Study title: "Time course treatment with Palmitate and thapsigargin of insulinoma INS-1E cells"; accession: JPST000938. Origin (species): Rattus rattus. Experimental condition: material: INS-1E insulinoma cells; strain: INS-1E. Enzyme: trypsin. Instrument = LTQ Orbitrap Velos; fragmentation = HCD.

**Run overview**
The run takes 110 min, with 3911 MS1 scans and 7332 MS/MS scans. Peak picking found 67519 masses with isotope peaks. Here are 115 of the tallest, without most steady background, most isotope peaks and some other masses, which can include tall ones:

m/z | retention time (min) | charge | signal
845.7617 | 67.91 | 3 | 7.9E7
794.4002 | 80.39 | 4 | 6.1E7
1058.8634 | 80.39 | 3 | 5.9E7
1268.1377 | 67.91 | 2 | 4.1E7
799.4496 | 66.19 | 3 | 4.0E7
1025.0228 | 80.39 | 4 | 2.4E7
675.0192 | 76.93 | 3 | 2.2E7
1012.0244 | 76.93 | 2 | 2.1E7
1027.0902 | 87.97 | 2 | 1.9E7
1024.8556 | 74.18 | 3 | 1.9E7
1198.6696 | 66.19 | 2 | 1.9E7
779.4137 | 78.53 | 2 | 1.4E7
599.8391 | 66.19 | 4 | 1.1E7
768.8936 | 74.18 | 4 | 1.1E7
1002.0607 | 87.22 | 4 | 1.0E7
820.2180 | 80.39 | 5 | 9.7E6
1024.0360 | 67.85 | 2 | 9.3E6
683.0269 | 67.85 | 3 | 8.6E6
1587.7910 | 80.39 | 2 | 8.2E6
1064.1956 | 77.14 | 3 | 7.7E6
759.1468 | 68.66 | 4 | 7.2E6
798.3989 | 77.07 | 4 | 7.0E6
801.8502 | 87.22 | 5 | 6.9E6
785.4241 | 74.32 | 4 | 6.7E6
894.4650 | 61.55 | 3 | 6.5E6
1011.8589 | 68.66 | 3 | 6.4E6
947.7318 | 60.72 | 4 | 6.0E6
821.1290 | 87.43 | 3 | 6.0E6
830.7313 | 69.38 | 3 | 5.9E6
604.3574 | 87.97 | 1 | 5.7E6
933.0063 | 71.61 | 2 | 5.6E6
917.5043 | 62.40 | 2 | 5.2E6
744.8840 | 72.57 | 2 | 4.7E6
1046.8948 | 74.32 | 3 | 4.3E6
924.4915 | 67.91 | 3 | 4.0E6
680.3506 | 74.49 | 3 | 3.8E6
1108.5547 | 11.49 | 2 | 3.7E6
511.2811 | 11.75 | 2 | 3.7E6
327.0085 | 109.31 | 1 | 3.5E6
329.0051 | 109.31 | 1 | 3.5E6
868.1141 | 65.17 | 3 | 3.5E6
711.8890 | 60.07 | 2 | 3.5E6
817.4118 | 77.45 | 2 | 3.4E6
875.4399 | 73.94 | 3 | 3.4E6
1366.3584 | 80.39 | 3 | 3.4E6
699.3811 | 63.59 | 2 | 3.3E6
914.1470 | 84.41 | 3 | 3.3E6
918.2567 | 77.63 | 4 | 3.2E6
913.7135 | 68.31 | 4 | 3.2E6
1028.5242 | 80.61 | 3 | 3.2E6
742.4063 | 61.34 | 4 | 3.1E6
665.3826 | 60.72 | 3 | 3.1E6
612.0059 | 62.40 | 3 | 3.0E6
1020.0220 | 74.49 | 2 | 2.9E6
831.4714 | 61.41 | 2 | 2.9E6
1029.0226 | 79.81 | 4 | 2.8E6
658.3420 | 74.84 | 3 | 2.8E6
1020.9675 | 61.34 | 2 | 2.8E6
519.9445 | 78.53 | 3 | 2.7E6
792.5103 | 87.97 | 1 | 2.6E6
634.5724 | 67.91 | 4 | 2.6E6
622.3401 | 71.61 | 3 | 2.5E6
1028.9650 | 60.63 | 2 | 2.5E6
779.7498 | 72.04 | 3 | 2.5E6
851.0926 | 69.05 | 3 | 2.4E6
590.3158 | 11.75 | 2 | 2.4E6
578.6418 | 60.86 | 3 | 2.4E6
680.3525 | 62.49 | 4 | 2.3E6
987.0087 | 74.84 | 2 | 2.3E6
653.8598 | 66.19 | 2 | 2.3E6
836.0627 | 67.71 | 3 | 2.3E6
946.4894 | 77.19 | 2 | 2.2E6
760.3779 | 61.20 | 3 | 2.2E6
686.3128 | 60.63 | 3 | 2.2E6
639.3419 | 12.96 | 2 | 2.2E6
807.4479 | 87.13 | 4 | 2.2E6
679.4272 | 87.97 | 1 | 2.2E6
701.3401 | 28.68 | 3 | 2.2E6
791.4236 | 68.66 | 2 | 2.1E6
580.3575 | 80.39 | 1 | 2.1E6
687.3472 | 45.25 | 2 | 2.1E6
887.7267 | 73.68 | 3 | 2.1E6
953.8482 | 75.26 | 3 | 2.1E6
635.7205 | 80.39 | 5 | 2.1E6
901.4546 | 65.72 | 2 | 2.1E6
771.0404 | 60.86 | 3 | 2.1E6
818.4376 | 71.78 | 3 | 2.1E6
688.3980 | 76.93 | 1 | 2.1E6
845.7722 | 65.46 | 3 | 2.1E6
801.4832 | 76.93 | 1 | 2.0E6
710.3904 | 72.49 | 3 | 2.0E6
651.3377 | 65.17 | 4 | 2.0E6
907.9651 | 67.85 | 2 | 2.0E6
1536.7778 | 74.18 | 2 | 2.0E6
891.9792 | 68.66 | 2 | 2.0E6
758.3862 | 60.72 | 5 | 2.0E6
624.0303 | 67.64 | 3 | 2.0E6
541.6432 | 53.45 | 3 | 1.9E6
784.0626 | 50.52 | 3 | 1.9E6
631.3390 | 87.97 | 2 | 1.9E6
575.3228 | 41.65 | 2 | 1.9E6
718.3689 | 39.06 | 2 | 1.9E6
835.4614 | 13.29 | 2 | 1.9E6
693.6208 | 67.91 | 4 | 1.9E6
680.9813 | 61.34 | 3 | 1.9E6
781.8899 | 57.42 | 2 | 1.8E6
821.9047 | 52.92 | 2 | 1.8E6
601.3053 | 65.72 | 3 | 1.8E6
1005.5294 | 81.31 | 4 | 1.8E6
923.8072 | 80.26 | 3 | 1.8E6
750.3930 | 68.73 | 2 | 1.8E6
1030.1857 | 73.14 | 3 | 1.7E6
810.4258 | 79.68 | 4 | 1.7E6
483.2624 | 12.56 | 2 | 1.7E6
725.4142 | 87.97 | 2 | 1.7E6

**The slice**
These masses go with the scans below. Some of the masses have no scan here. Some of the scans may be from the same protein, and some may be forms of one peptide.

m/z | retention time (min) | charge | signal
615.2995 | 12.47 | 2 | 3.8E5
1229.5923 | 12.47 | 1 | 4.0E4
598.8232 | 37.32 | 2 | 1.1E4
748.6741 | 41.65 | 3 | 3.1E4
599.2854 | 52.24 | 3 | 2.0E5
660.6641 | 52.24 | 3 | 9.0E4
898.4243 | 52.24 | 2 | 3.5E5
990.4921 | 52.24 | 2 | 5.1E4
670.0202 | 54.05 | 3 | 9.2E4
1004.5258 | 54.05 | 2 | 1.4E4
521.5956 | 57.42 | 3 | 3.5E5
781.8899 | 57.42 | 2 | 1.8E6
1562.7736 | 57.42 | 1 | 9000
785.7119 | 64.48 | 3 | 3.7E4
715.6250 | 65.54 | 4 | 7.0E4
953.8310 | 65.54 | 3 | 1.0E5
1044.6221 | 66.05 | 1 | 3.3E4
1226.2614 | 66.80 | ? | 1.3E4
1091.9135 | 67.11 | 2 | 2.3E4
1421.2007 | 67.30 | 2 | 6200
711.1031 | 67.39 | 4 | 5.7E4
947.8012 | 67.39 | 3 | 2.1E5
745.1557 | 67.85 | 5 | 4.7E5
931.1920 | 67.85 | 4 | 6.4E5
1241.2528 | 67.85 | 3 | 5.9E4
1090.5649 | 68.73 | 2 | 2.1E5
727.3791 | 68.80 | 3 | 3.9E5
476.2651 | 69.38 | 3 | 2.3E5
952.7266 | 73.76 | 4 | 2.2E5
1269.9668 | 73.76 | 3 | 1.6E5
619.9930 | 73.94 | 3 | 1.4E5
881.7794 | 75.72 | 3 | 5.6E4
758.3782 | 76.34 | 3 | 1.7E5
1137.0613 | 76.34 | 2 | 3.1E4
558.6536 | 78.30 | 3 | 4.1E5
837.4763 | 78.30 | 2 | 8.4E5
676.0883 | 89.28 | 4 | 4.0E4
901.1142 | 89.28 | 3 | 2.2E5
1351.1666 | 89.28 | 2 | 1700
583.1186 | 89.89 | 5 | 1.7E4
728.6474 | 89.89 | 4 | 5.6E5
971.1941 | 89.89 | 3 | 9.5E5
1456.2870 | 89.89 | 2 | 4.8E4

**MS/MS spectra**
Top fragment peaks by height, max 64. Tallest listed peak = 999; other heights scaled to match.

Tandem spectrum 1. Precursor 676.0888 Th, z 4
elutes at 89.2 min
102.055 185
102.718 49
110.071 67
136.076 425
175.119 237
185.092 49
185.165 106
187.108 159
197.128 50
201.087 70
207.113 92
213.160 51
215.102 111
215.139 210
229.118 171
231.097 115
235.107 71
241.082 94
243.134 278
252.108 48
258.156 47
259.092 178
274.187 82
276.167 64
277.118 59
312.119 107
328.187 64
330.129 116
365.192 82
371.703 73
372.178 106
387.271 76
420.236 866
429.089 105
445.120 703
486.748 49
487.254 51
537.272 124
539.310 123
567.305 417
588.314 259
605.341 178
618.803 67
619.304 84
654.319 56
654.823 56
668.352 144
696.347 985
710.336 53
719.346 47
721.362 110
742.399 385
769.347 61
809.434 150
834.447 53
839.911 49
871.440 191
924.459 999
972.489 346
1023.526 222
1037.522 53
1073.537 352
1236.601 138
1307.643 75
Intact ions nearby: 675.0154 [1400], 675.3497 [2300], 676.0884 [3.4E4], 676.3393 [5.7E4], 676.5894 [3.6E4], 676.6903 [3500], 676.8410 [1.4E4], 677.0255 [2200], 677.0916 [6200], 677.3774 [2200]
Hits:
1) [iTRAQ8plex]-DFELDVLEEAYTTEHW[Dioxidation]LVR [90%]
Peaks accounted for:
175.12: y1
274.19: y2
387.27: y3
605.34: y4
742.40: y5
371.70: y5++
871.44: y6
972.49: y7
486.75: y7++
1073.54: y8
537.27: y8++
1236.60: y9
618.80: y9++
1307.64: y10
654.32: y10++
839.91: y13++
420.24: b1
567.31: b2
696.35: b3
809.43: b4
924.46: b5
1023.53: b6
588.31: y4-NH3
710.34: y11-NH3++
539.31: a2
668.35: a3
185.17: int VL-CO
187.11: int DV-CO
201.09: int EA
207.11: int AY-CO
213.16: int VL
215.10: int DV
215.14: int EL-CO
229.12: int LD
231.10: int TE
235.11: int AY
241.08: int EE-H2O
243.13: int EL
259.09: int EE
277.12: int FE
312.12: int EEA-H2O
328.19: int LDV
330.13: int EEA
372.18: int LEE
102.06: imm E
110.07: imm H
136.08: imm Y
487.25: y7++ iso1
619.30: y9++ iso1
654.82: y10++ iso1

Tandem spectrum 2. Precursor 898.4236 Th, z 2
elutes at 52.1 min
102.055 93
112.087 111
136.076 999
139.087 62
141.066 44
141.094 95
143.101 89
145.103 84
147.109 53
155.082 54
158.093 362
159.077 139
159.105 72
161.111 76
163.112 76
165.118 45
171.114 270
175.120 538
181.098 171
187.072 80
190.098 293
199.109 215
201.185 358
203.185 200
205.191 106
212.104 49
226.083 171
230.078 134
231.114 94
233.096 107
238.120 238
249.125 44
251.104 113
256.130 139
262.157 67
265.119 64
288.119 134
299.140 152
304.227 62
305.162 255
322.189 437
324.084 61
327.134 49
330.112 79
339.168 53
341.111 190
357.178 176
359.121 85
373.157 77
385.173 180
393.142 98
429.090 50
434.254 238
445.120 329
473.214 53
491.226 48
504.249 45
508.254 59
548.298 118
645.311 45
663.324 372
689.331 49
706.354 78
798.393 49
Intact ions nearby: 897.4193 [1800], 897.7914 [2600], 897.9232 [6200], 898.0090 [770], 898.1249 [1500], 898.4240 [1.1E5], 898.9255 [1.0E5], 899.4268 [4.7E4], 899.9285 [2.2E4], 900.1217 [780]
Hits:
1) [iTRAQ8plex]-ENDYYTPTGEFR [99%]
Peaks accounted for:
175.12: y1
322.19: y2
508.25: y4
706.35: y6
434.25: b1
548.30: b2
663.32: b3
158.09: y1-NH3
305.16: y2-NH3
491.23: y4-NH3
689.33: y6-NH3
645.31: b3-H2O
238.12: int PTG-H2O
256.13: int PTG
288.12: int TGE
357.18: int TPTG
385.17: int PTGE
393.14: int NDY
102.06: imm E
112.09: imm R-NH3
136.08: imm Y

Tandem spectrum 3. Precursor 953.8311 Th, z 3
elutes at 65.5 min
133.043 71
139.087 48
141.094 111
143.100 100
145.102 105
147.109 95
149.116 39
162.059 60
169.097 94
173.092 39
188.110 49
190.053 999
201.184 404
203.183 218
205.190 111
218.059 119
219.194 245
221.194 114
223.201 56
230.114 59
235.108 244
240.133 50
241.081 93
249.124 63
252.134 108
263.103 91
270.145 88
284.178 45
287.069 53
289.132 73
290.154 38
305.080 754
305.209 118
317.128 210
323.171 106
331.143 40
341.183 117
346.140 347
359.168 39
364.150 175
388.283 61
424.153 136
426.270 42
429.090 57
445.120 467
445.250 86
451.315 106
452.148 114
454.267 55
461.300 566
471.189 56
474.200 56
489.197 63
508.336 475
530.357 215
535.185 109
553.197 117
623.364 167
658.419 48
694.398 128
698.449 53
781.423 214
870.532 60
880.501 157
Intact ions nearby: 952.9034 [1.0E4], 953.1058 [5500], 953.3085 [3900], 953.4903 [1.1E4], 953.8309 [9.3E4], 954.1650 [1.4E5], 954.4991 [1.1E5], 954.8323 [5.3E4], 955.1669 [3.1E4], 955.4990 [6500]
Hits:
1) [Acetyl]-M[Oxidation]DFTQPK[iTRAQ8plex]PATALC[Carbamidomethyl]GVVSADGK[iTRAQ8plex] [99%]
Peaks accounted for:
451.32: y1
508.34: y2
623.36: y3
694.40: y4
781.42: y5
880.50: y6
190.05: b1
305.08: b2
452.15: b3
553.20: b4
241.08: b2-CH4SO
287.07: b2-H2O
489.20: b4-CH4SO
535.19: b4-H2O
162.06: a1
424.15: a3
252.13: int PAT-H2O
270.15: int PAT
317.13: int C[Carbamidomethyl]GV
331.14: int LC[Carbamidomethyl]G
341.18: int PATA
346.14: int DFT-H2O
364.15: int DFT
454.27: int PATAL
658.42: int QPK[iTRAQ8plex]
698.45: int PK[iTRAQ8plex]PA
870.53: int PK[iTRAQ8plex]PATA
133.04: imm C(cam)
305.21: intact tag

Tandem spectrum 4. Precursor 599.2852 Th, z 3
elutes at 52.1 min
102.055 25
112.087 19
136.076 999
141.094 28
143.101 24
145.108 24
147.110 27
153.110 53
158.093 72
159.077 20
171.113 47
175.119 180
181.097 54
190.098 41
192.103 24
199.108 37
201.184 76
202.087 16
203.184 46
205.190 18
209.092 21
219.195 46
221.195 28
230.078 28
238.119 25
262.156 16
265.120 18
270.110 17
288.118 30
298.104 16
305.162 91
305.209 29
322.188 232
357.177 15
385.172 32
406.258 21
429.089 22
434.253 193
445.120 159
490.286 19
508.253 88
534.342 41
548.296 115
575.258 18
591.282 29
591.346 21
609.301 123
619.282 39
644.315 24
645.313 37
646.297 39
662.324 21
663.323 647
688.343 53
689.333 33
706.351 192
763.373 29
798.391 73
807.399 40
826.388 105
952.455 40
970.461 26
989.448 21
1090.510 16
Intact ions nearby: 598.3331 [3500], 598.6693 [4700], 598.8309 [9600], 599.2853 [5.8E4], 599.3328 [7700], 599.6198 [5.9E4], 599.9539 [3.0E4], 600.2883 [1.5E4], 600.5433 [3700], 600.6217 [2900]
Same neutral mass as scan 2, at another charge and at about the same time. Recurring here: that scan's b1, b2, b3, y1, y2, y4 and y6.
Hits:
1) [iTRAQ8plex]-ENDYYTPTGEFR [99%]
Peaks accounted for:
175.12: y1
322.19: y2
508.25: y4
609.30: y5
706.35: y6
807.40: y7
970.46: y8
434.25: b1
548.30: b2
663.32: b3
826.39: b4
989.45: b5
1090.51: b6
158.09: y1-NH3
591.28: y5-H2O
688.34: y6-H2O
689.33: y6-NH3
952.46: y8-H2O
645.31: b3-H2O
646.30: b3-NH3
406.26: a1
798.39: a4
159.08: int TG
171.11: int TP-CO
181.10: int TP-H2O
199.11: int TP
230.08: int ND
265.12: int YT
270.11: int TGE-H2O
288.12: int TGE
357.18: int TPTG
385.17: int PTGE
102.06: imm E
112.09: imm R-NH3
136.08: imm Y
305.21: intact tag

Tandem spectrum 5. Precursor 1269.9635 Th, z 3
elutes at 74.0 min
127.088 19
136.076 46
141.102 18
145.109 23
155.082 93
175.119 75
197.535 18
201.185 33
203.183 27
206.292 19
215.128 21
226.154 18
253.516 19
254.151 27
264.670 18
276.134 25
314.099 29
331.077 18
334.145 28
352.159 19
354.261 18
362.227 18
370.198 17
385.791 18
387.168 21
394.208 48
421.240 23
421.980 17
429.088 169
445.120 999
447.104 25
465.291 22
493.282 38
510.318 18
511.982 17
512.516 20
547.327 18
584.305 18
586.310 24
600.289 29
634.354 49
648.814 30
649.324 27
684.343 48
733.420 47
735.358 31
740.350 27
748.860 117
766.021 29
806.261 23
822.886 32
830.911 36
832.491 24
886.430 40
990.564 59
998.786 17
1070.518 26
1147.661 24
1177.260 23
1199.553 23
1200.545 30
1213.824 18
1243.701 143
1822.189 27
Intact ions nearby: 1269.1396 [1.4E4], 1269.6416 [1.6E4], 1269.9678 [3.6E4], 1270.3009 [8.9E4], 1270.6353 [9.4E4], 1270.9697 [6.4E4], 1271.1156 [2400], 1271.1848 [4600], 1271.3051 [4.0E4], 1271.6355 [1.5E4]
Hits:
1) [iTRAQ8plex]-TSYREEEPAEFQIDDTYSVPGVGTVVSGTTLR [90%]
Peaks accounted for:
175.12: y1
547.33: y5
634.35: y6
733.42: y7
832.49: y8
990.56: y10
1243.70: y13
493.28: b2
1070.52: b6
1199.55: b7
600.29: b7++
648.81: b8++
684.34: b9++
748.86: b10++
886.43: b12++
740.35: b10-NH3++
465.29: a2
254.15: int VPG
136.08: imm Y
649.32: b8++ iso1
1200.55: b7 iso1

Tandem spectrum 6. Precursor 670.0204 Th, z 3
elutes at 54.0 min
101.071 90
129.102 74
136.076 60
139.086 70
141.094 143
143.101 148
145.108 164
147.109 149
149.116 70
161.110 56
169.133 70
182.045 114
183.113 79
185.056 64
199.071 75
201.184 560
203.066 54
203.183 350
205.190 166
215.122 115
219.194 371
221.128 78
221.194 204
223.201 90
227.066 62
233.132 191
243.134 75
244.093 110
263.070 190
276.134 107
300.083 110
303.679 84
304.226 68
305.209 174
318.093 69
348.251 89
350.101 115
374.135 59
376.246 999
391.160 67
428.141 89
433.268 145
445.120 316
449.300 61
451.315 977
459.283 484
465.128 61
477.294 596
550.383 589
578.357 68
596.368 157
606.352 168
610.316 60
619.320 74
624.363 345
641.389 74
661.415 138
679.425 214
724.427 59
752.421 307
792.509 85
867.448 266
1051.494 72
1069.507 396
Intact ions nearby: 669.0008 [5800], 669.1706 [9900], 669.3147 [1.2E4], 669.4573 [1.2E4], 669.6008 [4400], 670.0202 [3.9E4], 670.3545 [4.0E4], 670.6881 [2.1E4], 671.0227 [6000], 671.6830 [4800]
Hits:
1) [iTRAQ8plex]-ATFQDSDM[Oxidation]LEVK[iTRAQ8plex] [99%]
Peaks accounted for:
451.32: y1
550.38: y2
679.43: y3
792.51: y4
376.25: b1
477.29: b2
624.36: b3
752.42: b4
867.45: b5
1069.51: b7
661.42: y3-H2O
459.28: b2-H2O
606.35: b3-H2O
1051.49: b7-H2O
348.25: a1
449.30: a2
596.37: a3
724.43: a4
185.06: int DS-H2O
203.07: int DS
243.13: int LE
244.09: int QD
263.07: int DM[Oxidation]
276.13: int FQ
300.08: int DSD-H2O
318.09: int DSD
350.10: int SDM[Oxidation]
391.16: int FQD
465.13: int DSDM[Oxidation]
101.07: imm Q
305.21: intact tag

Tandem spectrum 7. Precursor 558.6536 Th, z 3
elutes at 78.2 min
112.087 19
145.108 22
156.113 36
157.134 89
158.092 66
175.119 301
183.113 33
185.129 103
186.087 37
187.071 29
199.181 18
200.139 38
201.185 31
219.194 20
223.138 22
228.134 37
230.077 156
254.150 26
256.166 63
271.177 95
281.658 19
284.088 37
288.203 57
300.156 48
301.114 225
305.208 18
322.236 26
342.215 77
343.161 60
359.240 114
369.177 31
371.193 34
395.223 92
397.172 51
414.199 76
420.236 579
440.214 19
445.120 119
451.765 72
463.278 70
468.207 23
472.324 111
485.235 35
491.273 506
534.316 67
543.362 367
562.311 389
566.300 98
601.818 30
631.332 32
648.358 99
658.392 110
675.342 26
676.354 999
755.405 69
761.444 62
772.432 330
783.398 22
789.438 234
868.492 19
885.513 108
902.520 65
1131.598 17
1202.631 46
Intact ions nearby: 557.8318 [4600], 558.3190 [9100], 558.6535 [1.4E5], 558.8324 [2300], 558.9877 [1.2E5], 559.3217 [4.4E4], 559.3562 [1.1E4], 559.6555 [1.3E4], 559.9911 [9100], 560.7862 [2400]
Hits:
1) [iTRAQ8plex]-DAANLLNDALAIR [99%]
Peaks accounted for:
175.12: y1
288.20: y2
359.24: y3
472.32: y4
543.36: y5
658.39: y6
772.43: y7
885.51: y8
420.24: b1
491.27: b2
562.31: b3
676.35: b4
789.44: b5
902.52: b6
1131.60: b8
1202.63: b9
158.09: y1-NH3
271.18: y2-NH3
342.22: y3-NH3
755.41: y7-NH3
868.49: y8-NH3
463.28: a2
534.32: a3
648.36: a4
761.44: a5
157.13: int AL-CO
185.13: int AL
186.09: int AN
187.07: int DA
200.14: int NL-CO
228.13: int NL
230.08: int ND
256.17: int ALA
300.16: int DAL
301.11: int NDA
343.16: int LND
371.19: int DALA
414.20: int LNDA
112.09: imm R-NH3
305.21: intact tag

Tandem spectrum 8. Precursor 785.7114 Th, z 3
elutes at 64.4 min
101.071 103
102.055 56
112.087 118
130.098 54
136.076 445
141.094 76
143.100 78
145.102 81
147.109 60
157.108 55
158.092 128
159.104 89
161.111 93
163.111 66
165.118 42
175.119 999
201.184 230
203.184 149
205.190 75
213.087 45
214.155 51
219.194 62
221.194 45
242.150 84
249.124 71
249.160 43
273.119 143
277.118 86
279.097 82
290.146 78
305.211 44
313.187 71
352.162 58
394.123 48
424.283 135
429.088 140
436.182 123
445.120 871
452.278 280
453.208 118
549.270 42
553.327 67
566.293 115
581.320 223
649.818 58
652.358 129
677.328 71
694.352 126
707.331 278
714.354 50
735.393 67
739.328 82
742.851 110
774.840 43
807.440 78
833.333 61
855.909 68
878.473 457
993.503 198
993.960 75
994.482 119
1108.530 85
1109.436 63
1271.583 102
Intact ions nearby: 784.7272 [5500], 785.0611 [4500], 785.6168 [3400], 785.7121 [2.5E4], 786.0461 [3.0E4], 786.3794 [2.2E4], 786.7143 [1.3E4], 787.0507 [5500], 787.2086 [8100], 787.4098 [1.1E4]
Hits:
1) [iTRAQ8plex]-FEAM[Oxidation]ERYDDAIQLYDR [99%]
Peaks accounted for:
175.12: y1
290.15: y2
453.21: y3
566.29: y4
694.35: y5
807.44: y6
878.47: y7
993.50: y8
1108.53: y9
1271.58: y10
714.35: y11++
452.28: b1
581.32: b2
652.36: b3
739.33: b9++
774.84: b10++
157.11: y1-H2O
158.09: y1-NH3
273.12: y2-NH3
436.18: y3-NH3
549.27: y4-NH3
677.33: y5-NH3
735.39: b4-CH4SO
424.28: a1
553.33: a2
214.16: int IQ-CO
242.15: int IQ
279.10: int YD
313.19: int AIQ
394.12: int YDD
101.07: imm Q
102.06: imm E
112.09: imm R-NH3
136.08: imm Y
305.21: intact tag

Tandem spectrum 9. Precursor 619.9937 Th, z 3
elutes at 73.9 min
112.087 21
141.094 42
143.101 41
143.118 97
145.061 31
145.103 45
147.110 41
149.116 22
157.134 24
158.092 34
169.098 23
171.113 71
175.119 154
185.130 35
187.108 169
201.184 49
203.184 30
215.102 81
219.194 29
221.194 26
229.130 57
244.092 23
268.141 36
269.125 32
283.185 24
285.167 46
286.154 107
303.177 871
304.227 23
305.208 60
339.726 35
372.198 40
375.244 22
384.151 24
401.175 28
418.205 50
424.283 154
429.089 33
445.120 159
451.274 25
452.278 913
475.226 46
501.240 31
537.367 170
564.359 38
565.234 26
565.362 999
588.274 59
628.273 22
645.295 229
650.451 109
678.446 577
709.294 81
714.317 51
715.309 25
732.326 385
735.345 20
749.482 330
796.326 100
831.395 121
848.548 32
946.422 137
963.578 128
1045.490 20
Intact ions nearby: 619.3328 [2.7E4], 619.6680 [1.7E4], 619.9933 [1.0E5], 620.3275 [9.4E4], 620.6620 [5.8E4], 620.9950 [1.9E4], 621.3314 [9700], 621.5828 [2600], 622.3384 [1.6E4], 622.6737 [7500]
Hits:
1) [iTRAQ8plex]-FLLAVDVSGSM[Oxidation]DQR [99%]
Peaks accounted for:
175.12: y1
303.18: y2
418.21: y3
565.23: y4
709.29: y6
796.33: y7
452.28: b1
565.36: b2
678.45: b3
749.48: b4
848.55: b5
963.58: b6
158.09: y1-NH3
285.17: y2-H2O
286.15: y2-NH3
401.18: y3-NH3
501.24: y4-CH4SO
588.27: y5-CH4SO
645.30: y6-CH4SO
732.33: y7-CH4SO
831.40: y8-CH4SO
946.42: y9-CH4SO
1045.49: y10-CH4SO
424.28: a1
537.37: a2
650.45: a3
143.12: int AV-CO
145.06: int SG
157.13: int LA-CO
169.10: int VS-H2O
171.11: int AV
185.13: int LA
187.11: int VS
215.10: int VD
244.09: int DQ
112.09: imm R-NH3
305.21: intact tag

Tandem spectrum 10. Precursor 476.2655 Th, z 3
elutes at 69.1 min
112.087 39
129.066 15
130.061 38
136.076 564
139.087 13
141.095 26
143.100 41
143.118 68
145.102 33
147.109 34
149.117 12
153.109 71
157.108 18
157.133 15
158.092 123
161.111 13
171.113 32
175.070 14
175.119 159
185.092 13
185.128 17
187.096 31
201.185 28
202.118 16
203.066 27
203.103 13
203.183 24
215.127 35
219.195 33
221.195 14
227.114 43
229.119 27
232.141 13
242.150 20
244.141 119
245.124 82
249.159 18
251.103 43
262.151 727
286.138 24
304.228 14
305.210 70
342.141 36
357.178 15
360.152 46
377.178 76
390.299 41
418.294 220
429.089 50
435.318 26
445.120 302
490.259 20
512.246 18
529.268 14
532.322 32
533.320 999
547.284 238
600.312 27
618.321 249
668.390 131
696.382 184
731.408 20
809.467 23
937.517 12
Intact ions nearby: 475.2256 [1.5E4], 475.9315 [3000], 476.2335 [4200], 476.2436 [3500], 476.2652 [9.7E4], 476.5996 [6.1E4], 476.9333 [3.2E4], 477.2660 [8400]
Hits:
1) [iTRAQ8plex]-IDYIAGLDSR [99%]
Peaks accounted for:
175.12: y1
262.15: y2
377.18: y3
490.26: y4
547.28: y5
618.32: y6
731.41: y7
418.29: b1
533.32: b2
696.38: b3
809.47: b4
937.52: b6
157.11: y1-H2O
158.09: y1-NH3
244.14: y2-H2O
245.12: y2-NH3
360.15: y3-NH3
529.27: y5-H2O
600.31: y6-H2O
390.30: a1
668.39: a3
129.07: int AG
143.12: int GL-CO
157.13: int IA-CO
171.11: int GL
175.07: int DS-CO
185.13: int IA
203.07: int DS
229.12: int LD
242.15: int IAG
286.14: int GLD
357.18: int AGLD
112.09: imm R-NH3
136.08: imm Y
305.21: intact tag

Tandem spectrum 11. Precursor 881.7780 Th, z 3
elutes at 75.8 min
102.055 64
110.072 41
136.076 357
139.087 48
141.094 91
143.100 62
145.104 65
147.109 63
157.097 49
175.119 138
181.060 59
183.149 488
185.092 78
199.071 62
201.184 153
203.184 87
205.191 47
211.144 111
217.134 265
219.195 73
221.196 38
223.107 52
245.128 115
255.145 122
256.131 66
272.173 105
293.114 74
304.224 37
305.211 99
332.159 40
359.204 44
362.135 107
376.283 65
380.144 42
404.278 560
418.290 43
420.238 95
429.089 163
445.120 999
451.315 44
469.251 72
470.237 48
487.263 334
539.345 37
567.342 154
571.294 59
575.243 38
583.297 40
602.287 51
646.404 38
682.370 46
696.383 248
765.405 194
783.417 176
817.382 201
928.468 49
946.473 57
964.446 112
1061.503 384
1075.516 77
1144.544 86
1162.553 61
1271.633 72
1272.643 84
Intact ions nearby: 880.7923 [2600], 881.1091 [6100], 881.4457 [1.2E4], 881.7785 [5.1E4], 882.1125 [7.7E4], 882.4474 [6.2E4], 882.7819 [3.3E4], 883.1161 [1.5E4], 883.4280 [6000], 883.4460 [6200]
Hits:
1) [iTRAQ8plex]-VYESYESPLPIPFSQDQSPR [99%]
Peaks accounted for:
175.12: y1
272.17: y2
359.20: y3
487.26: y4
602.29: y5
817.38: y7
964.45: y8
1061.50: y9
1271.63: y11
404.28: b1
567.34: b2
696.38: b3
783.42: b4
946.47: b5
1075.52: b6
1162.55: b7
255.15: y2-NH3
469.25: y4-H2O
470.24: y4-NH3
765.41: b4-H2O
928.47: b5-H2O
1144.54: b7-H2O
376.28: a1
539.35: a2
157.10: int SP-CO
183.15: int PL-CO
185.09: int SP
211.14: int PL
217.13: int PF-CO
245.13: int PF
293.11: int YE
332.16: int PFS
362.14: int YES-H2O
380.14: int YES
575.24: int PFSQD
102.06: imm E
136.08: imm Y
305.21: intact tag
1272.64: y11 iso1

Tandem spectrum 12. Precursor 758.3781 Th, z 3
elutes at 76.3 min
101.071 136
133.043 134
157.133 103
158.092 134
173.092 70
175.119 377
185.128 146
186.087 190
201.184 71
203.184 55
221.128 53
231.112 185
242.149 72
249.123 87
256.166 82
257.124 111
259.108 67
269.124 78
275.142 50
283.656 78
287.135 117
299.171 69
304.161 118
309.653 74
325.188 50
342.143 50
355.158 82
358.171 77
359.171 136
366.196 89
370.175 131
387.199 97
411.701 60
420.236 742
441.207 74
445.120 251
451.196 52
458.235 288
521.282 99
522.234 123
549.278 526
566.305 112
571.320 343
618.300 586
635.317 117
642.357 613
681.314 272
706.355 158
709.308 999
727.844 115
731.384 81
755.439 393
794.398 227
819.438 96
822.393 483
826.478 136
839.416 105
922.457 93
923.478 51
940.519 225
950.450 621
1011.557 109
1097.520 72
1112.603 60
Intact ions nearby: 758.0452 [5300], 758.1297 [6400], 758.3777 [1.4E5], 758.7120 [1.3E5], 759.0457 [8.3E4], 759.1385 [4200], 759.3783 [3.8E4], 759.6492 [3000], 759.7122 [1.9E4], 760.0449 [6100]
Hits:
1) [iTRAQ8plex]-DEC[Carbamidomethyl]LQFTANALALAM[Oxidation]ER [99%]
Peaks accounted for:
175.12: y1
304.16: y2
451.20: y3
522.23: y4
635.32: y5
706.36: y6
819.44: y7
420.24: b1
549.28: b2
709.31: b3
822.39: b4
950.45: b5
1097.52: b6
158.09: y1-NH3
287.14: y2-NH3
387.20: y3-CH4SO
458.24: y4-CH4SO
571.32: y5-CH4SO
618.30: y5-NH3
309.65: y5-NH3++
642.36: y6-CH4SO
755.44: y7-CH4SO
826.48: y8-CH4SO
940.52: y9-CH4SO
1011.56: y10-CH4SO
1112.60: y11-CH4SO
521.28: a2
681.31: a3
794.40: a4
922.46: a5
157.13: int AL-CO
173.09: int TA
185.13: int AL
186.09: int AN
221.13: int FT-CO
231.11: int FT-H2O
242.15: int LQ
249.12: int FT
256.17: int ALA
257.12: int ANA
299.17: int NAL
358.17: int TANA
101.07: imm Q
133.04: imm C(cam)

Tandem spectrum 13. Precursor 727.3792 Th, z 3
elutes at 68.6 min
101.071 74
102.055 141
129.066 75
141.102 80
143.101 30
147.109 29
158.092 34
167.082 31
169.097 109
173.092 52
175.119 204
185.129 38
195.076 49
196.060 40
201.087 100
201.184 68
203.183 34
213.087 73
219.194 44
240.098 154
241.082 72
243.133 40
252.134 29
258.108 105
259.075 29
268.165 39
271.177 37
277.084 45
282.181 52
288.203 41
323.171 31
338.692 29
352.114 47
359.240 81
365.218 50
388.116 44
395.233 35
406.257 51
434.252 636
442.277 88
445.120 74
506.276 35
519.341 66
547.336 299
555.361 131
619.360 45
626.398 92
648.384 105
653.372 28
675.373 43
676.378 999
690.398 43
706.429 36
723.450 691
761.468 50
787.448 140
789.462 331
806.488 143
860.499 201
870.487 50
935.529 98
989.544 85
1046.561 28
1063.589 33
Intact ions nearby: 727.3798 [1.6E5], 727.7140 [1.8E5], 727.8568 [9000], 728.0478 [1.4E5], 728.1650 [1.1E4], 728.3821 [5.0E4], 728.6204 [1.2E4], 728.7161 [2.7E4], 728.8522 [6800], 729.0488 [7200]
Hits:
1) [iTRAQ8plex]-EIEIAEQEM[Oxidation]PALM[Oxidation]ALR [99%]
Peaks accounted for:
175.12: y1
288.20: y2
359.24: y3
506.28: y4
619.36: y5
690.40: y6
787.45: y7
434.25: b1
547.34: b2
676.38: b3
789.46: b4
860.50: b5
989.54: b6
158.09: y1-NH3
271.18: y2-NH3
442.28: y4-CH4SO
555.36: y5-CH4SO
626.40: y6-CH4SO
723.45: y7-CH4SO
870.49: y8-CH4SO
406.26: a1
519.34: a2
648.38: a3
761.47: a4
141.10: int PA-CO
169.10: int PA
173.09: int AE-CO
185.13: int IA
201.09: int AE
240.10: int EQ-H2O
243.13: int IE
258.11: int EQ
259.08: int EM[Oxidation]-H2O
277.08: int EM[Oxidation]
282.18: int PAL
101.07: imm Q
102.06: imm E

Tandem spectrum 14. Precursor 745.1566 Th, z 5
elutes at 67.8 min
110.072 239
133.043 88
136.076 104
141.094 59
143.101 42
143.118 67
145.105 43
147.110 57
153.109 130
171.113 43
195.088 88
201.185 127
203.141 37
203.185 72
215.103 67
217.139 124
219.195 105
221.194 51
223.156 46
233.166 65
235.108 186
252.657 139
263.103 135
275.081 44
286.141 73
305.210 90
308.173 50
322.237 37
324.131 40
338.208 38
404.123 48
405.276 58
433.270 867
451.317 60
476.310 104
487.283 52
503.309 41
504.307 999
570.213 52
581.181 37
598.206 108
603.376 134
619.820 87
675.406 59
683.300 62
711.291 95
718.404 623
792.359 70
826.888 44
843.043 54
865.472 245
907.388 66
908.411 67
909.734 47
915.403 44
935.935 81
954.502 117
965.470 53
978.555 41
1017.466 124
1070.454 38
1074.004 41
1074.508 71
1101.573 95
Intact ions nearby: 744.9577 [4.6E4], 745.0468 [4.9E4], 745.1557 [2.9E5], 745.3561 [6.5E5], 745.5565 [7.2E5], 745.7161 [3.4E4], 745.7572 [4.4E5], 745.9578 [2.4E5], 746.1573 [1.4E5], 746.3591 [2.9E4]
Hits:
1) [iTRAQ8plex]-QAVDFLC[Carbamidomethyl]NEGHIYSTVDDDHFK[iTRAQ8plex]STDAE [99%]
Peaks accounted for:
954.50: y6
1101.57: y7
619.82: y8++
792.36: y11++
935.94: y14++
1017.47: y15++
1074.00: y16++
915.40: y21+++
433.27: b1
504.31: b2
603.38: b3
718.40: b4
865.47: b5
978.56: b6
487.28: b2-NH3
405.28: a1
476.31: a2
143.12: int AV-CO
171.11: int AV
195.09: int GH
215.10: int VD
235.11: int DF-CO
263.10: int DF
275.08: int C[Carbamidomethyl]N
286.14: int AVD
308.17: int GHI
324.13: int EGH
404.12: int C[Carbamidomethyl]NE
110.07: imm H
133.04: imm C(cam)
136.08: imm Y
305.21: intact tag
1074.51: y16++ iso1

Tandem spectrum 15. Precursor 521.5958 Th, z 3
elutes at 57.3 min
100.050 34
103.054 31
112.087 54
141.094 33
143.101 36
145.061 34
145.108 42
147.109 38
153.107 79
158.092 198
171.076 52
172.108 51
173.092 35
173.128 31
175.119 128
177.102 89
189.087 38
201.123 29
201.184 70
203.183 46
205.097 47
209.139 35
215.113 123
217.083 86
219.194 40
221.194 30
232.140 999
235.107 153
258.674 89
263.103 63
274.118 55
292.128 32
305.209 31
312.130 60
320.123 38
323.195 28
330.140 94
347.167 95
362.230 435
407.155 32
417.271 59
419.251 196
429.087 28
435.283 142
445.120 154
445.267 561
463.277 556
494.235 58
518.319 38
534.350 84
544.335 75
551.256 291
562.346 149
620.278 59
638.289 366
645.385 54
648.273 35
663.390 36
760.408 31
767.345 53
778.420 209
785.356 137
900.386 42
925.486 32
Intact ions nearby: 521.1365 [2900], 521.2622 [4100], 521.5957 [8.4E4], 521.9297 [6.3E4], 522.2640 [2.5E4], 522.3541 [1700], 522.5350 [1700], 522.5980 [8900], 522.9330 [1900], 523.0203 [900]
Hits:
1) [iTRAQ8plex]-GTVTDFSGFDGR [99%]
Peaks accounted for:
175.12: y1
232.14: y2
347.17: y3
494.24: y4
551.26: y5
638.29: y6
785.36: y7
900.39: y8
362.23: b1
463.28: b2
562.35: b3
663.39: b4
778.42: b5
925.49: b6
158.09: y1-NH3
215.11: y2-NH3
330.14: y3-NH3
620.28: y6-H2O
767.35: y7-H2O
445.27: b2-H2O
544.34: b3-H2O
645.39: b4-H2O
760.41: b5-H2O
435.28: a2
534.35: a3
145.06: int SG
173.13: int TV-CO
177.10: int GF-CO
189.09: int TD-CO
201.12: int TV
205.10: int GF
217.08: int TD
235.11: int FS
263.10: int DF
274.12: int FSG-H2O
292.13: int FSG
320.12: int GFD
407.16: int DFSG
112.09: imm R-NH3
305.21: intact tag

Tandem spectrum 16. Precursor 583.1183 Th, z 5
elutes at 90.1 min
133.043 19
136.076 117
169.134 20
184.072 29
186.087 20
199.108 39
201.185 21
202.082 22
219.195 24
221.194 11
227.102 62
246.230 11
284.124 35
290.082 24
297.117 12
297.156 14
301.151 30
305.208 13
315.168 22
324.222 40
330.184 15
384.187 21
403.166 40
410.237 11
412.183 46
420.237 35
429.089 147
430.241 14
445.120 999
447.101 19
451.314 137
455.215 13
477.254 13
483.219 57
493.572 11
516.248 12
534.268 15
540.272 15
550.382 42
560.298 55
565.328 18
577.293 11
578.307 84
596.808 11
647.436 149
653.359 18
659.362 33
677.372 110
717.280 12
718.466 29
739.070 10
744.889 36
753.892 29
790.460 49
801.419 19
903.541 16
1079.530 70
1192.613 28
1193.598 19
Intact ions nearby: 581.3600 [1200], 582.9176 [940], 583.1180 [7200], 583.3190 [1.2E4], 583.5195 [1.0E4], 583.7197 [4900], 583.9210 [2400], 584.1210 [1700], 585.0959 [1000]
Hits:
1) [iTRAQ8plex]-DGTVLC[Carbamidomethyl]ELINSLYPEGQAPVK[iTRAQ8plex] [99%]
Peaks accounted for:
451.31: y1
550.38: y2
647.44: y3
324.22: y3++
718.47: y4
903.54: y6
565.33: y8++
420.24: b1
477.25: b2
578.31: b3
677.37: b4
790.46: b5
1079.53: b7
1192.61: b8
560.30: b3-H2O
659.36: b4-H2O
284.12: int PEG
297.16: int QAP
315.17: int INS
403.17: int LC[Carbamidomethyl]E
412.18: int PEGQ
483.22: int PEGQA
516.25: int LC[Carbamidomethyl]EL
133.04: imm C(cam)
136.08: imm Y
305.21: intact tag
1193.60: b8 iso1

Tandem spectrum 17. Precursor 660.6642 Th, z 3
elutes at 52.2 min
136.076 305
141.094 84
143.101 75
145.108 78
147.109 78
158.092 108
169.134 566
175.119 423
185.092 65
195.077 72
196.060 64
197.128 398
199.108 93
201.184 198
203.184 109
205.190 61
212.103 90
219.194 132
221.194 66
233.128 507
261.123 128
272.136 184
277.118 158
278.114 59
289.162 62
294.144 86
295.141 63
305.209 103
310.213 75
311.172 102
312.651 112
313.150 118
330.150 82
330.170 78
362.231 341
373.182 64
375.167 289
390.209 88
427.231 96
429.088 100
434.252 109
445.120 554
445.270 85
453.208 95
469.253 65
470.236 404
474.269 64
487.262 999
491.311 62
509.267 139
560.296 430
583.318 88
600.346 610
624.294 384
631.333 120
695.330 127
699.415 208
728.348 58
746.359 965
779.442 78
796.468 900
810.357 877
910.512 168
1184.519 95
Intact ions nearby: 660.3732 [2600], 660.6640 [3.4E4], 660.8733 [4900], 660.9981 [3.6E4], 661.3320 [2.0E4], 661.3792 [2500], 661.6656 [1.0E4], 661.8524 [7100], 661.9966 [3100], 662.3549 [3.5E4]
Hits:
1) [iTRAQ8plex]-GM[Oxidation]DADPYNPVLPTNR [99%]
Peaks accounted for:
175.12: y1
289.16: y2
390.21: y3
487.26: y4
600.35: y5
699.42: y6
796.47: y7
910.51: y8
362.23: b1
509.27: b2
624.29: b3
695.33: b4
810.36: b5
1184.52: b8
158.09: y1-NH3
272.14: y2-NH3
373.18: y3-NH3
469.25: y4-H2O
470.24: y4-NH3
583.32: y5-NH3
779.44: y7-NH3
445.27: b2-CH4SO
560.30: b3-CH4SO
631.33: b4-CH4SO
746.36: b5-CH4SO
169.13: int PV-CO
197.13: int PV
199.11: int PT
212.10: int NP
233.13: int PY-CO
261.12: int PY
278.11: int YN
295.14: int PTN-H2O
310.21: int PVL
311.17: int NPV
313.15: int PTN
375.17: int PYN
136.08: imm Y
305.21: intact tag

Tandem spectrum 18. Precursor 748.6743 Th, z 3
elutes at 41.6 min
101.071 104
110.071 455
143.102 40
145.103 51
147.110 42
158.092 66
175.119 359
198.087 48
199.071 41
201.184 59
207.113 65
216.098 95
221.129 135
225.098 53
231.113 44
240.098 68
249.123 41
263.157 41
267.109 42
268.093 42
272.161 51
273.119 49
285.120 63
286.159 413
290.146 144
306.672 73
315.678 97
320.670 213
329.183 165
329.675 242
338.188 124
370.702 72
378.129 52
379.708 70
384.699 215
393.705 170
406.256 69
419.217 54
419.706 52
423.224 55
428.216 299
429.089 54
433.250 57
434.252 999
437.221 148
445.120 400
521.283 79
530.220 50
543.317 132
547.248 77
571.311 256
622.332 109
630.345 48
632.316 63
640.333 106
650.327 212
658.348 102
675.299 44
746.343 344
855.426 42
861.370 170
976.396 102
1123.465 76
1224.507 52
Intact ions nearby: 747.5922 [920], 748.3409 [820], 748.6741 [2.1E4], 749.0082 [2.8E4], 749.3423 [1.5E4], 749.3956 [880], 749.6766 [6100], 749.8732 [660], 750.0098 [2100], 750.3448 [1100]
Hits:
1) [iTRAQ8plex]-EHSQSFTFDDAQQEDR [99%]
Peaks accounted for:
175.12: y1
290.15: y2
547.25: y4
675.30: y5
746.34: y6
861.37: y7
976.40: y8
1123.47: y9
1224.51: y10
434.25: b1
571.31: b2
286.16: b2++
658.35: b3
329.68: b3++
393.71: b4++
437.22: b5++
158.09: y1-NH3
273.12: y2-NH3
530.22: y4-NH3
640.33: b3-H2O
320.67: b3-H2O++
384.70: b4-H2O++
855.43: b5-H2O
428.22: b5-H2O++
406.26: a1
543.32: a2
630.35: a3
198.09: int SQ-H2O
216.10: int SQ
221.13: int FT-CO
225.10: int HS
231.11: int FT-H2O
249.12: int FT
378.13: int FDD
101.07: imm Q
110.07: imm H

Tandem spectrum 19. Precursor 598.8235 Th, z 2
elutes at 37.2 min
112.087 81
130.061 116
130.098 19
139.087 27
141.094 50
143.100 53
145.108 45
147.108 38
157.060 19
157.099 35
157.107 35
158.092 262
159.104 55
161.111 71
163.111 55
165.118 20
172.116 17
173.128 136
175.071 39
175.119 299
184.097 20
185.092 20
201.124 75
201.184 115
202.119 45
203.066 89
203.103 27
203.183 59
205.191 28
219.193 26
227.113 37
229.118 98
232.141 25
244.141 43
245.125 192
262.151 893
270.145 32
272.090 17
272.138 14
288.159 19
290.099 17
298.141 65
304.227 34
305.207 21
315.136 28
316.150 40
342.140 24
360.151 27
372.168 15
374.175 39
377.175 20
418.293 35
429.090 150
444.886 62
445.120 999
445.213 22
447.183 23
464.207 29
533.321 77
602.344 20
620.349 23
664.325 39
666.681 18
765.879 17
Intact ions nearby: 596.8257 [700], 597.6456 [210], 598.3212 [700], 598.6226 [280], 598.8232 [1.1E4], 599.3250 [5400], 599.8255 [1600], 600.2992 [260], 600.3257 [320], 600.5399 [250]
Hits:
1) [iTRAQ8plex]-IDSISDSR [99%]
Peaks accounted for:
175.12: y1
262.15: y2
377.18: y3
464.21: y4
664.33: y6
418.29: b1
533.32: b2
620.35: b3
157.11: y1-H2O
158.09: y1-NH3
244.14: y2-H2O
245.13: y2-NH3
360.15: y3-NH3
447.18: y4-NH3
602.34: b3-H2O
272.09: int SDS-H2O
290.10: int SDS
298.14: int DSI-H2O
316.15: int DSI
112.09: imm R-NH3
305.21: intact tag

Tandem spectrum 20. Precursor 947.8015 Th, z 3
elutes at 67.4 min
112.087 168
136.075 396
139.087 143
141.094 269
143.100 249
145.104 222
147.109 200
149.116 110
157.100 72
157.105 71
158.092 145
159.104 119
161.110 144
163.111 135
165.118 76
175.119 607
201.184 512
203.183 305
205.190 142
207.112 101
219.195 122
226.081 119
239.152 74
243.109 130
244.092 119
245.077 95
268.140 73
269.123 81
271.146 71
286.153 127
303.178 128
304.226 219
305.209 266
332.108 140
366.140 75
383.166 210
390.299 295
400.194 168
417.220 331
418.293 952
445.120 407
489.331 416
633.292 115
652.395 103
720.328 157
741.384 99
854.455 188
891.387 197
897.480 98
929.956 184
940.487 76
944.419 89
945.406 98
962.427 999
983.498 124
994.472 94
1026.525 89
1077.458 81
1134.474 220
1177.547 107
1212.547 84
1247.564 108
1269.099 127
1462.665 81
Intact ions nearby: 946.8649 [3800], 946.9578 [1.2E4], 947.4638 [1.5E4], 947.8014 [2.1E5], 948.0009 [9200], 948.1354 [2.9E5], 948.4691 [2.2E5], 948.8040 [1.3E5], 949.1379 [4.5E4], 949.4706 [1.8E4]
Hits:
1) [iTRAQ8plex]-IAYSDEVRNELLGDAGNSSENQR [99%]
Peaks accounted for:
175.12: y1
303.18: y2
417.22: y3
633.29: y5
720.33: y6
891.39: y8
962.43: y9
1077.46: y10
1134.47: y11
1247.56: y12
929.96: y17++
994.47: y18++
1212.55: y22++
418.29: b1
489.33: b2
652.40: b3
854.46: b5
983.50: b6
741.38: b10++
940.49: b14++
157.11: y1-H2O
158.09: y1-NH3
286.15: y2-NH3
400.19: y3-NH3
944.42: y9-H2O
945.41: y9-NH3
390.30: a1
226.08: int NE-H2O
243.11: int NQ
244.09: int NE
245.08: int DE
271.15: int RN
332.11: int SDE
112.09: imm R-NH3
136.08: imm Y
305.21: intact tag

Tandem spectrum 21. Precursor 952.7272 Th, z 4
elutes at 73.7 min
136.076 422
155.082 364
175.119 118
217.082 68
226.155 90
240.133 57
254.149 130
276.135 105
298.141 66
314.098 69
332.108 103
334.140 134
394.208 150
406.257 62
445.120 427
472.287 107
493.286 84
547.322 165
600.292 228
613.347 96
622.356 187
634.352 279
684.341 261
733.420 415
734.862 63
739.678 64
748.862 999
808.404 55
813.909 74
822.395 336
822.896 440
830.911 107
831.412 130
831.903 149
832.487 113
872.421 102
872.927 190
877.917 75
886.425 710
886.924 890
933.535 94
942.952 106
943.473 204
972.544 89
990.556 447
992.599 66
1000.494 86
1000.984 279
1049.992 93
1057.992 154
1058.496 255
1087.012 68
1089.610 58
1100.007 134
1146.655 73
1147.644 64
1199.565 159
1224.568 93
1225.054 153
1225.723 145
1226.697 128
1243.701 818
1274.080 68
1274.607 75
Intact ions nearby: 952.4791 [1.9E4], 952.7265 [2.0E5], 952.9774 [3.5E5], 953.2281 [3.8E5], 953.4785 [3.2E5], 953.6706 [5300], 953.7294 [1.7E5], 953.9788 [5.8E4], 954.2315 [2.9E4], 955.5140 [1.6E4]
The same neutral mass as scan 5, in a different charge state and at about the same time. The peaks in common include scan 5's b12++, y1, y5, y6, y7, y8, y10 and y13.
Hits:
1) [iTRAQ8plex]-TSYREEEPAEFQIDDTYSVPGVGTVVSGTTLR [99%]
Peaks accounted for:
175.12: y1
547.32: y5
634.35: y6
733.42: y7
832.49: y8
933.54: y9
990.56: y10
1089.61: y11
1146.66: y12
1243.70: y13
622.36: y13++
406.26: b1
493.29: b2
1199.57: b7
600.29: b7++
684.34: b9++
748.86: b10++
822.40: b11++
886.43: b12++
942.95: b13++
1000.49: b14++
1057.99: b15++
472.29: y4-H2O
972.54: y10-H2O
613.35: y13-H2O++
877.92: b12-NH3++
1100.01: b16-NH3++
1224.57: b18-H2O++
1225.05: b18-NH3++
1274.08: b19-H2O++
1274.61: b19-NH3++
155.08: int PG
217.08: int DT
254.15: int VPG
276.14: int FQ
298.14: int EPA
314.10: int DDT-H2O
332.11: int DDT
136.08: imm Y
822.90: b11++ iso1
886.92: b12++ iso1
1058.50: b15++ iso1
1147.64: y12 iso1

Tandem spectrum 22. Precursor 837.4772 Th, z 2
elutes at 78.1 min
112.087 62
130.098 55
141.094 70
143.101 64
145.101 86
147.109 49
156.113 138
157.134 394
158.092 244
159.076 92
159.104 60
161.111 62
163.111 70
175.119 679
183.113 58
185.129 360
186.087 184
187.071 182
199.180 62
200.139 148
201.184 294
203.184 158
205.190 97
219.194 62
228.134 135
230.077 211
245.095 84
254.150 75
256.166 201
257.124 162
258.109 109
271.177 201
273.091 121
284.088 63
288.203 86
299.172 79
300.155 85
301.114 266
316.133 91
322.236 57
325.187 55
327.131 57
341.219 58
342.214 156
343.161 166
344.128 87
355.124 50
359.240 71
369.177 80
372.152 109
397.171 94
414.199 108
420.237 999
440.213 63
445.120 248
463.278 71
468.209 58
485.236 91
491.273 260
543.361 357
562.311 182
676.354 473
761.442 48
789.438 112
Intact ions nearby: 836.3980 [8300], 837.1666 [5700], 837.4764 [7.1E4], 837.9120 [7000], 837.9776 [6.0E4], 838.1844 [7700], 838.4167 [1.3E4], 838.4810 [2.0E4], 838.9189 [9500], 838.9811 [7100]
The same neutral mass as scan 7, in a different charge state and at about the same time. Shared peaks include scan 7's b2, b3, b4, b5, y1, y2, y3 and y5.
Hits:
1) [iTRAQ8plex]-DAANLLNDALAIR [99%]
Peaks accounted for:
175.12: y1
288.20: y2
359.24: y3
543.36: y5
420.24: b1
491.27: b2
562.31: b3
676.35: b4
789.44: b5
158.09: y1-NH3
271.18: y2-NH3
342.21: y3-NH3
463.28: a2
761.44: a5
256.17: int ALA
257.12: int AAN
299.17: int ANL
300.16: int DAL
301.11: int NDA
341.22: int NLL
343.16: int LND
414.20: int LNDA
112.09: imm R-NH3

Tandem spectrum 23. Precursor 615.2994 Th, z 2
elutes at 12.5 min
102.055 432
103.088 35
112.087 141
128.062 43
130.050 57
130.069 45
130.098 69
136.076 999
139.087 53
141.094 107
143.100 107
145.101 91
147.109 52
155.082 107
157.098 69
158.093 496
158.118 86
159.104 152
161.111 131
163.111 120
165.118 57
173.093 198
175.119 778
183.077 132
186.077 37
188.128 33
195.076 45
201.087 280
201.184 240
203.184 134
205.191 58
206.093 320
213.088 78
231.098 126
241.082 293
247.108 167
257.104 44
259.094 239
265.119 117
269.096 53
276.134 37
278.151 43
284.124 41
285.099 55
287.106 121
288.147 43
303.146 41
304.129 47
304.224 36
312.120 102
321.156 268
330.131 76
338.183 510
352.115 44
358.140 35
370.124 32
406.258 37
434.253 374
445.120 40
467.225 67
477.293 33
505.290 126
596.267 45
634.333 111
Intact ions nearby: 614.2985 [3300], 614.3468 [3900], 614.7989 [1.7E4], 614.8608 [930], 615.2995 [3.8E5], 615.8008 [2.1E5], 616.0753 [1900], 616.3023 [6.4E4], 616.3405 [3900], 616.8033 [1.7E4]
Hits:
1) [iTRAQ8plex]-EAEEEYR [99%]
Peaks accounted for:
175.12: y1
338.18: y2
467.23: y3
596.27: y4
434.25: b1
505.29: b2
634.33: b3
158.09: y1-NH3
321.16: y2-NH3
406.26: a1
477.29: a2
173.09: int AE-CO
183.08: int AE-H2O
201.09: int AE
231.10: int EE-CO
241.08: int EE-H2O
259.09: int EE
312.12: int AEE-H2O
330.13: int AEE
102.06: imm E
112.09: imm R-NH3
136.08: imm Y

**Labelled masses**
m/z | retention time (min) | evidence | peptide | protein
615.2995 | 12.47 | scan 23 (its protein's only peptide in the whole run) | [iTRAQ8plex]-EAEEEYR | Luc7l1 (rests on one peptide)
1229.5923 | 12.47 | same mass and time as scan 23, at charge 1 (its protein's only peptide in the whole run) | [iTRAQ8plex]-EAEEEYR | Luc7l1 (rests on one peptide)
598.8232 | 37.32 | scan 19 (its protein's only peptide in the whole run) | [iTRAQ8plex]-IDSISDSR | Zc3h12c (rests on one peptide)
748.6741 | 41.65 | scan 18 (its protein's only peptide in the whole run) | [iTRAQ8plex]-EHSQSFTFDDAQQEDR | Ric8a (rests on one peptide)
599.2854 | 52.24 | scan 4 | [iTRAQ8plex]-ENDYYTPTGEFR | Stt3a
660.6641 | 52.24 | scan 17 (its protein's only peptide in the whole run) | [iTRAQ8plex]-GM[Oxidation]DADPYNPVLPTNR | Rpap3 (rests on one peptide)
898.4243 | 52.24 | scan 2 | [iTRAQ8plex]-ENDYYTPTGEFR | Stt3a
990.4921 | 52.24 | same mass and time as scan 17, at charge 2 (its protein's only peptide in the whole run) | [iTRAQ8plex]-GM[Oxidation]DADPYNPVLPTNR | Rpap3 (rests on one peptide)
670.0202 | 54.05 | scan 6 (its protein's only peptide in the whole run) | [iTRAQ8plex]-ATFQDSDM[Oxidation]LEVK[iTRAQ8plex] | Dhodh (rests on one peptide)
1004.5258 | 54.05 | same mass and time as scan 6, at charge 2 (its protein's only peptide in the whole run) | [iTRAQ8plex]-ATFQDSDM[Oxidation]LEVK[iTRAQ8plex] | Dhodh (rests on one peptide)
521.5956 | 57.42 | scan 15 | [iTRAQ8plex]-GTVTDFSGFDGR | Anxa5
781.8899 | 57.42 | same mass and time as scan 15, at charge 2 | [iTRAQ8plex]-GTVTDFSGFDGR | Anxa5
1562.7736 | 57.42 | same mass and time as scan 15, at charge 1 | [iTRAQ8plex]-GTVTDFSGFDGR | Anxa5
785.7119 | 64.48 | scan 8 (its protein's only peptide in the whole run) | [iTRAQ8plex]-FEAM[Oxidation]ERYDDAIQLYDR | Emc2 (rests on one peptide)
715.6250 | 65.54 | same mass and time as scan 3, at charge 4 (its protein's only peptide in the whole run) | [Acetyl]-M[Oxidation]DFTQPK[iTRAQ8plex]PATALC[Carbamidomethyl]GVVSADGK[iTRAQ8plex] | Pds5a (rests on one peptide)
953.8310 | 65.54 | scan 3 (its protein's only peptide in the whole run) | [Acetyl]-M[Oxidation]DFTQPK[iTRAQ8plex]PATALC[Carbamidomethyl]GVVSADGK[iTRAQ8plex] | Pds5a (rests on one peptide)
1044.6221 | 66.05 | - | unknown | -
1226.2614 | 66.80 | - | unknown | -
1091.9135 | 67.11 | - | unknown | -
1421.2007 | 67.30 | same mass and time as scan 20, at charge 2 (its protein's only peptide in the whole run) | [iTRAQ8plex]-IAYSDEVRNELLGDAGNSSENQR | Vti1a (or a close relative) (rests on one peptide)
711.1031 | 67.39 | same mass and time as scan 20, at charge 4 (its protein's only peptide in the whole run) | [iTRAQ8plex]-IAYSDEVRNELLGDAGNSSENQR | Vti1a (or a close relative) (rests on one peptide)
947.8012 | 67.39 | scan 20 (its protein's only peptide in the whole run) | [iTRAQ8plex]-IAYSDEVRNELLGDAGNSSENQR | Vti1a (or a close relative) (rests on one peptide)
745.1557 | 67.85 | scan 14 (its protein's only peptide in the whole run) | [iTRAQ8plex]-QAVDFLC[Carbamidomethyl]NEGHIYSTVDDDHFK[iTRAQ8plex]STDAE | Rpa2 (rests on one peptide)
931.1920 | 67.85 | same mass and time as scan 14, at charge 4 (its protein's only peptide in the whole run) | [iTRAQ8plex]-QAVDFLC[Carbamidomethyl]NEGHIYSTVDDDHFK[iTRAQ8plex]STDAE | Rpa2 (rests on one peptide)
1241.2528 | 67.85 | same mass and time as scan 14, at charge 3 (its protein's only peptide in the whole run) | [iTRAQ8plex]-QAVDFLC[Carbamidomethyl]NEGHIYSTVDDDHFK[iTRAQ8plex]STDAE | Rpa2 (rests on one peptide)
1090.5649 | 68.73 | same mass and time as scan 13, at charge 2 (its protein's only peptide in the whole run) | [iTRAQ8plex]-EIEIAEQEM[Oxidation]PALM[Oxidation]ALR | Ahcyl2 (rests on one peptide)
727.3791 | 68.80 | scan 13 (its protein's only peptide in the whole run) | [iTRAQ8plex]-EIEIAEQEM[Oxidation]PALM[Oxidation]ALR | Ahcyl2 (rests on one peptide)
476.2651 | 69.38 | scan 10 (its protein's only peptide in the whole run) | [iTRAQ8plex]-IDYIAGLDSR | Aprt (rests on one peptide)
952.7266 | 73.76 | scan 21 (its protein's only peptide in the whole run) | [iTRAQ8plex]-TSYREEEPAEFQIDDTYSVPGVGTVVSGTTLR | Gtpbp1 (rests on one peptide)
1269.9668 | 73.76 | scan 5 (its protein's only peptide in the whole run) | [iTRAQ8plex]-TSYREEEPAEFQIDDTYSVPGVGTVVSGTTLR | Gtpbp1 (rests on one peptide)
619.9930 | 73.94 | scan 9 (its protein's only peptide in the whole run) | [iTRAQ8plex]-FLLAVDVSGSM[Oxidation]DQR | Ro60 (rests on one peptide)
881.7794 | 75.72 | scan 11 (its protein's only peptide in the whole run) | [iTRAQ8plex]-VYESYESPLPIPFSQDQSPR | Tsen2 (rests on one peptide)
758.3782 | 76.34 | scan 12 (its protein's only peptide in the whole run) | [iTRAQ8plex]-DEC[Carbamidomethyl]LQFTANALALAM[Oxidation]ER | Psmb6 (rests on one peptide)
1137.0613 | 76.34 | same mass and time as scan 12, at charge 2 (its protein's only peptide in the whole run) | [iTRAQ8plex]-DEC[Carbamidomethyl]LQFTANALALAM[Oxidation]ER | Psmb6 (rests on one peptide)
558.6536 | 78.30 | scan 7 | [iTRAQ8plex]-DAANLLNDALAIR | Klc1
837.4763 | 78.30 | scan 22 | [iTRAQ8plex]-DAANLLNDALAIR | Klc1
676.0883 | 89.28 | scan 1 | [iTRAQ8plex]-DFELDVLEEAYTTEHW[Dioxidation]LVR | Stt3a
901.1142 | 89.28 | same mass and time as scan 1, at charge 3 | [iTRAQ8plex]-DFELDVLEEAYTTEHW[Dioxidation]LVR | Stt3a
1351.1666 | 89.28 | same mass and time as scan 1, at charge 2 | [iTRAQ8plex]-DFELDVLEEAYTTEHW[Dioxidation]LVR | Stt3a
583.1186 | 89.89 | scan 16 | [iTRAQ8plex]-DGTVLC[Carbamidomethyl]ELINSLYPEGQAPVK[iTRAQ8plex] | Tagln2
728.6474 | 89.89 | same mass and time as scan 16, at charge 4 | [iTRAQ8plex]-DGTVLC[Carbamidomethyl]ELINSLYPEGQAPVK[iTRAQ8plex] | Tagln2
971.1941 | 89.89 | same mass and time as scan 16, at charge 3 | [iTRAQ8plex]-DGTVLC[Carbamidomethyl]ELINSLYPEGQAPVK[iTRAQ8plex] | Tagln2
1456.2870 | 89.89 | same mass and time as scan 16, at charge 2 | [iTRAQ8plex]-DGTVLC[Carbamidomethyl]ELINSLYPEGQAPVK[iTRAQ8plex] | Tagln2

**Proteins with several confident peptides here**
- Scans 1, 2 and 4: 2 peptides of Dolichyl-diphosphooligosaccharide--protein glycosyltransferase subunit STT3A (Stt3a, A0A8I6AND0, Rattus norvegicus). These scans cover residues 662-673 and 720-738 of its 753 residues.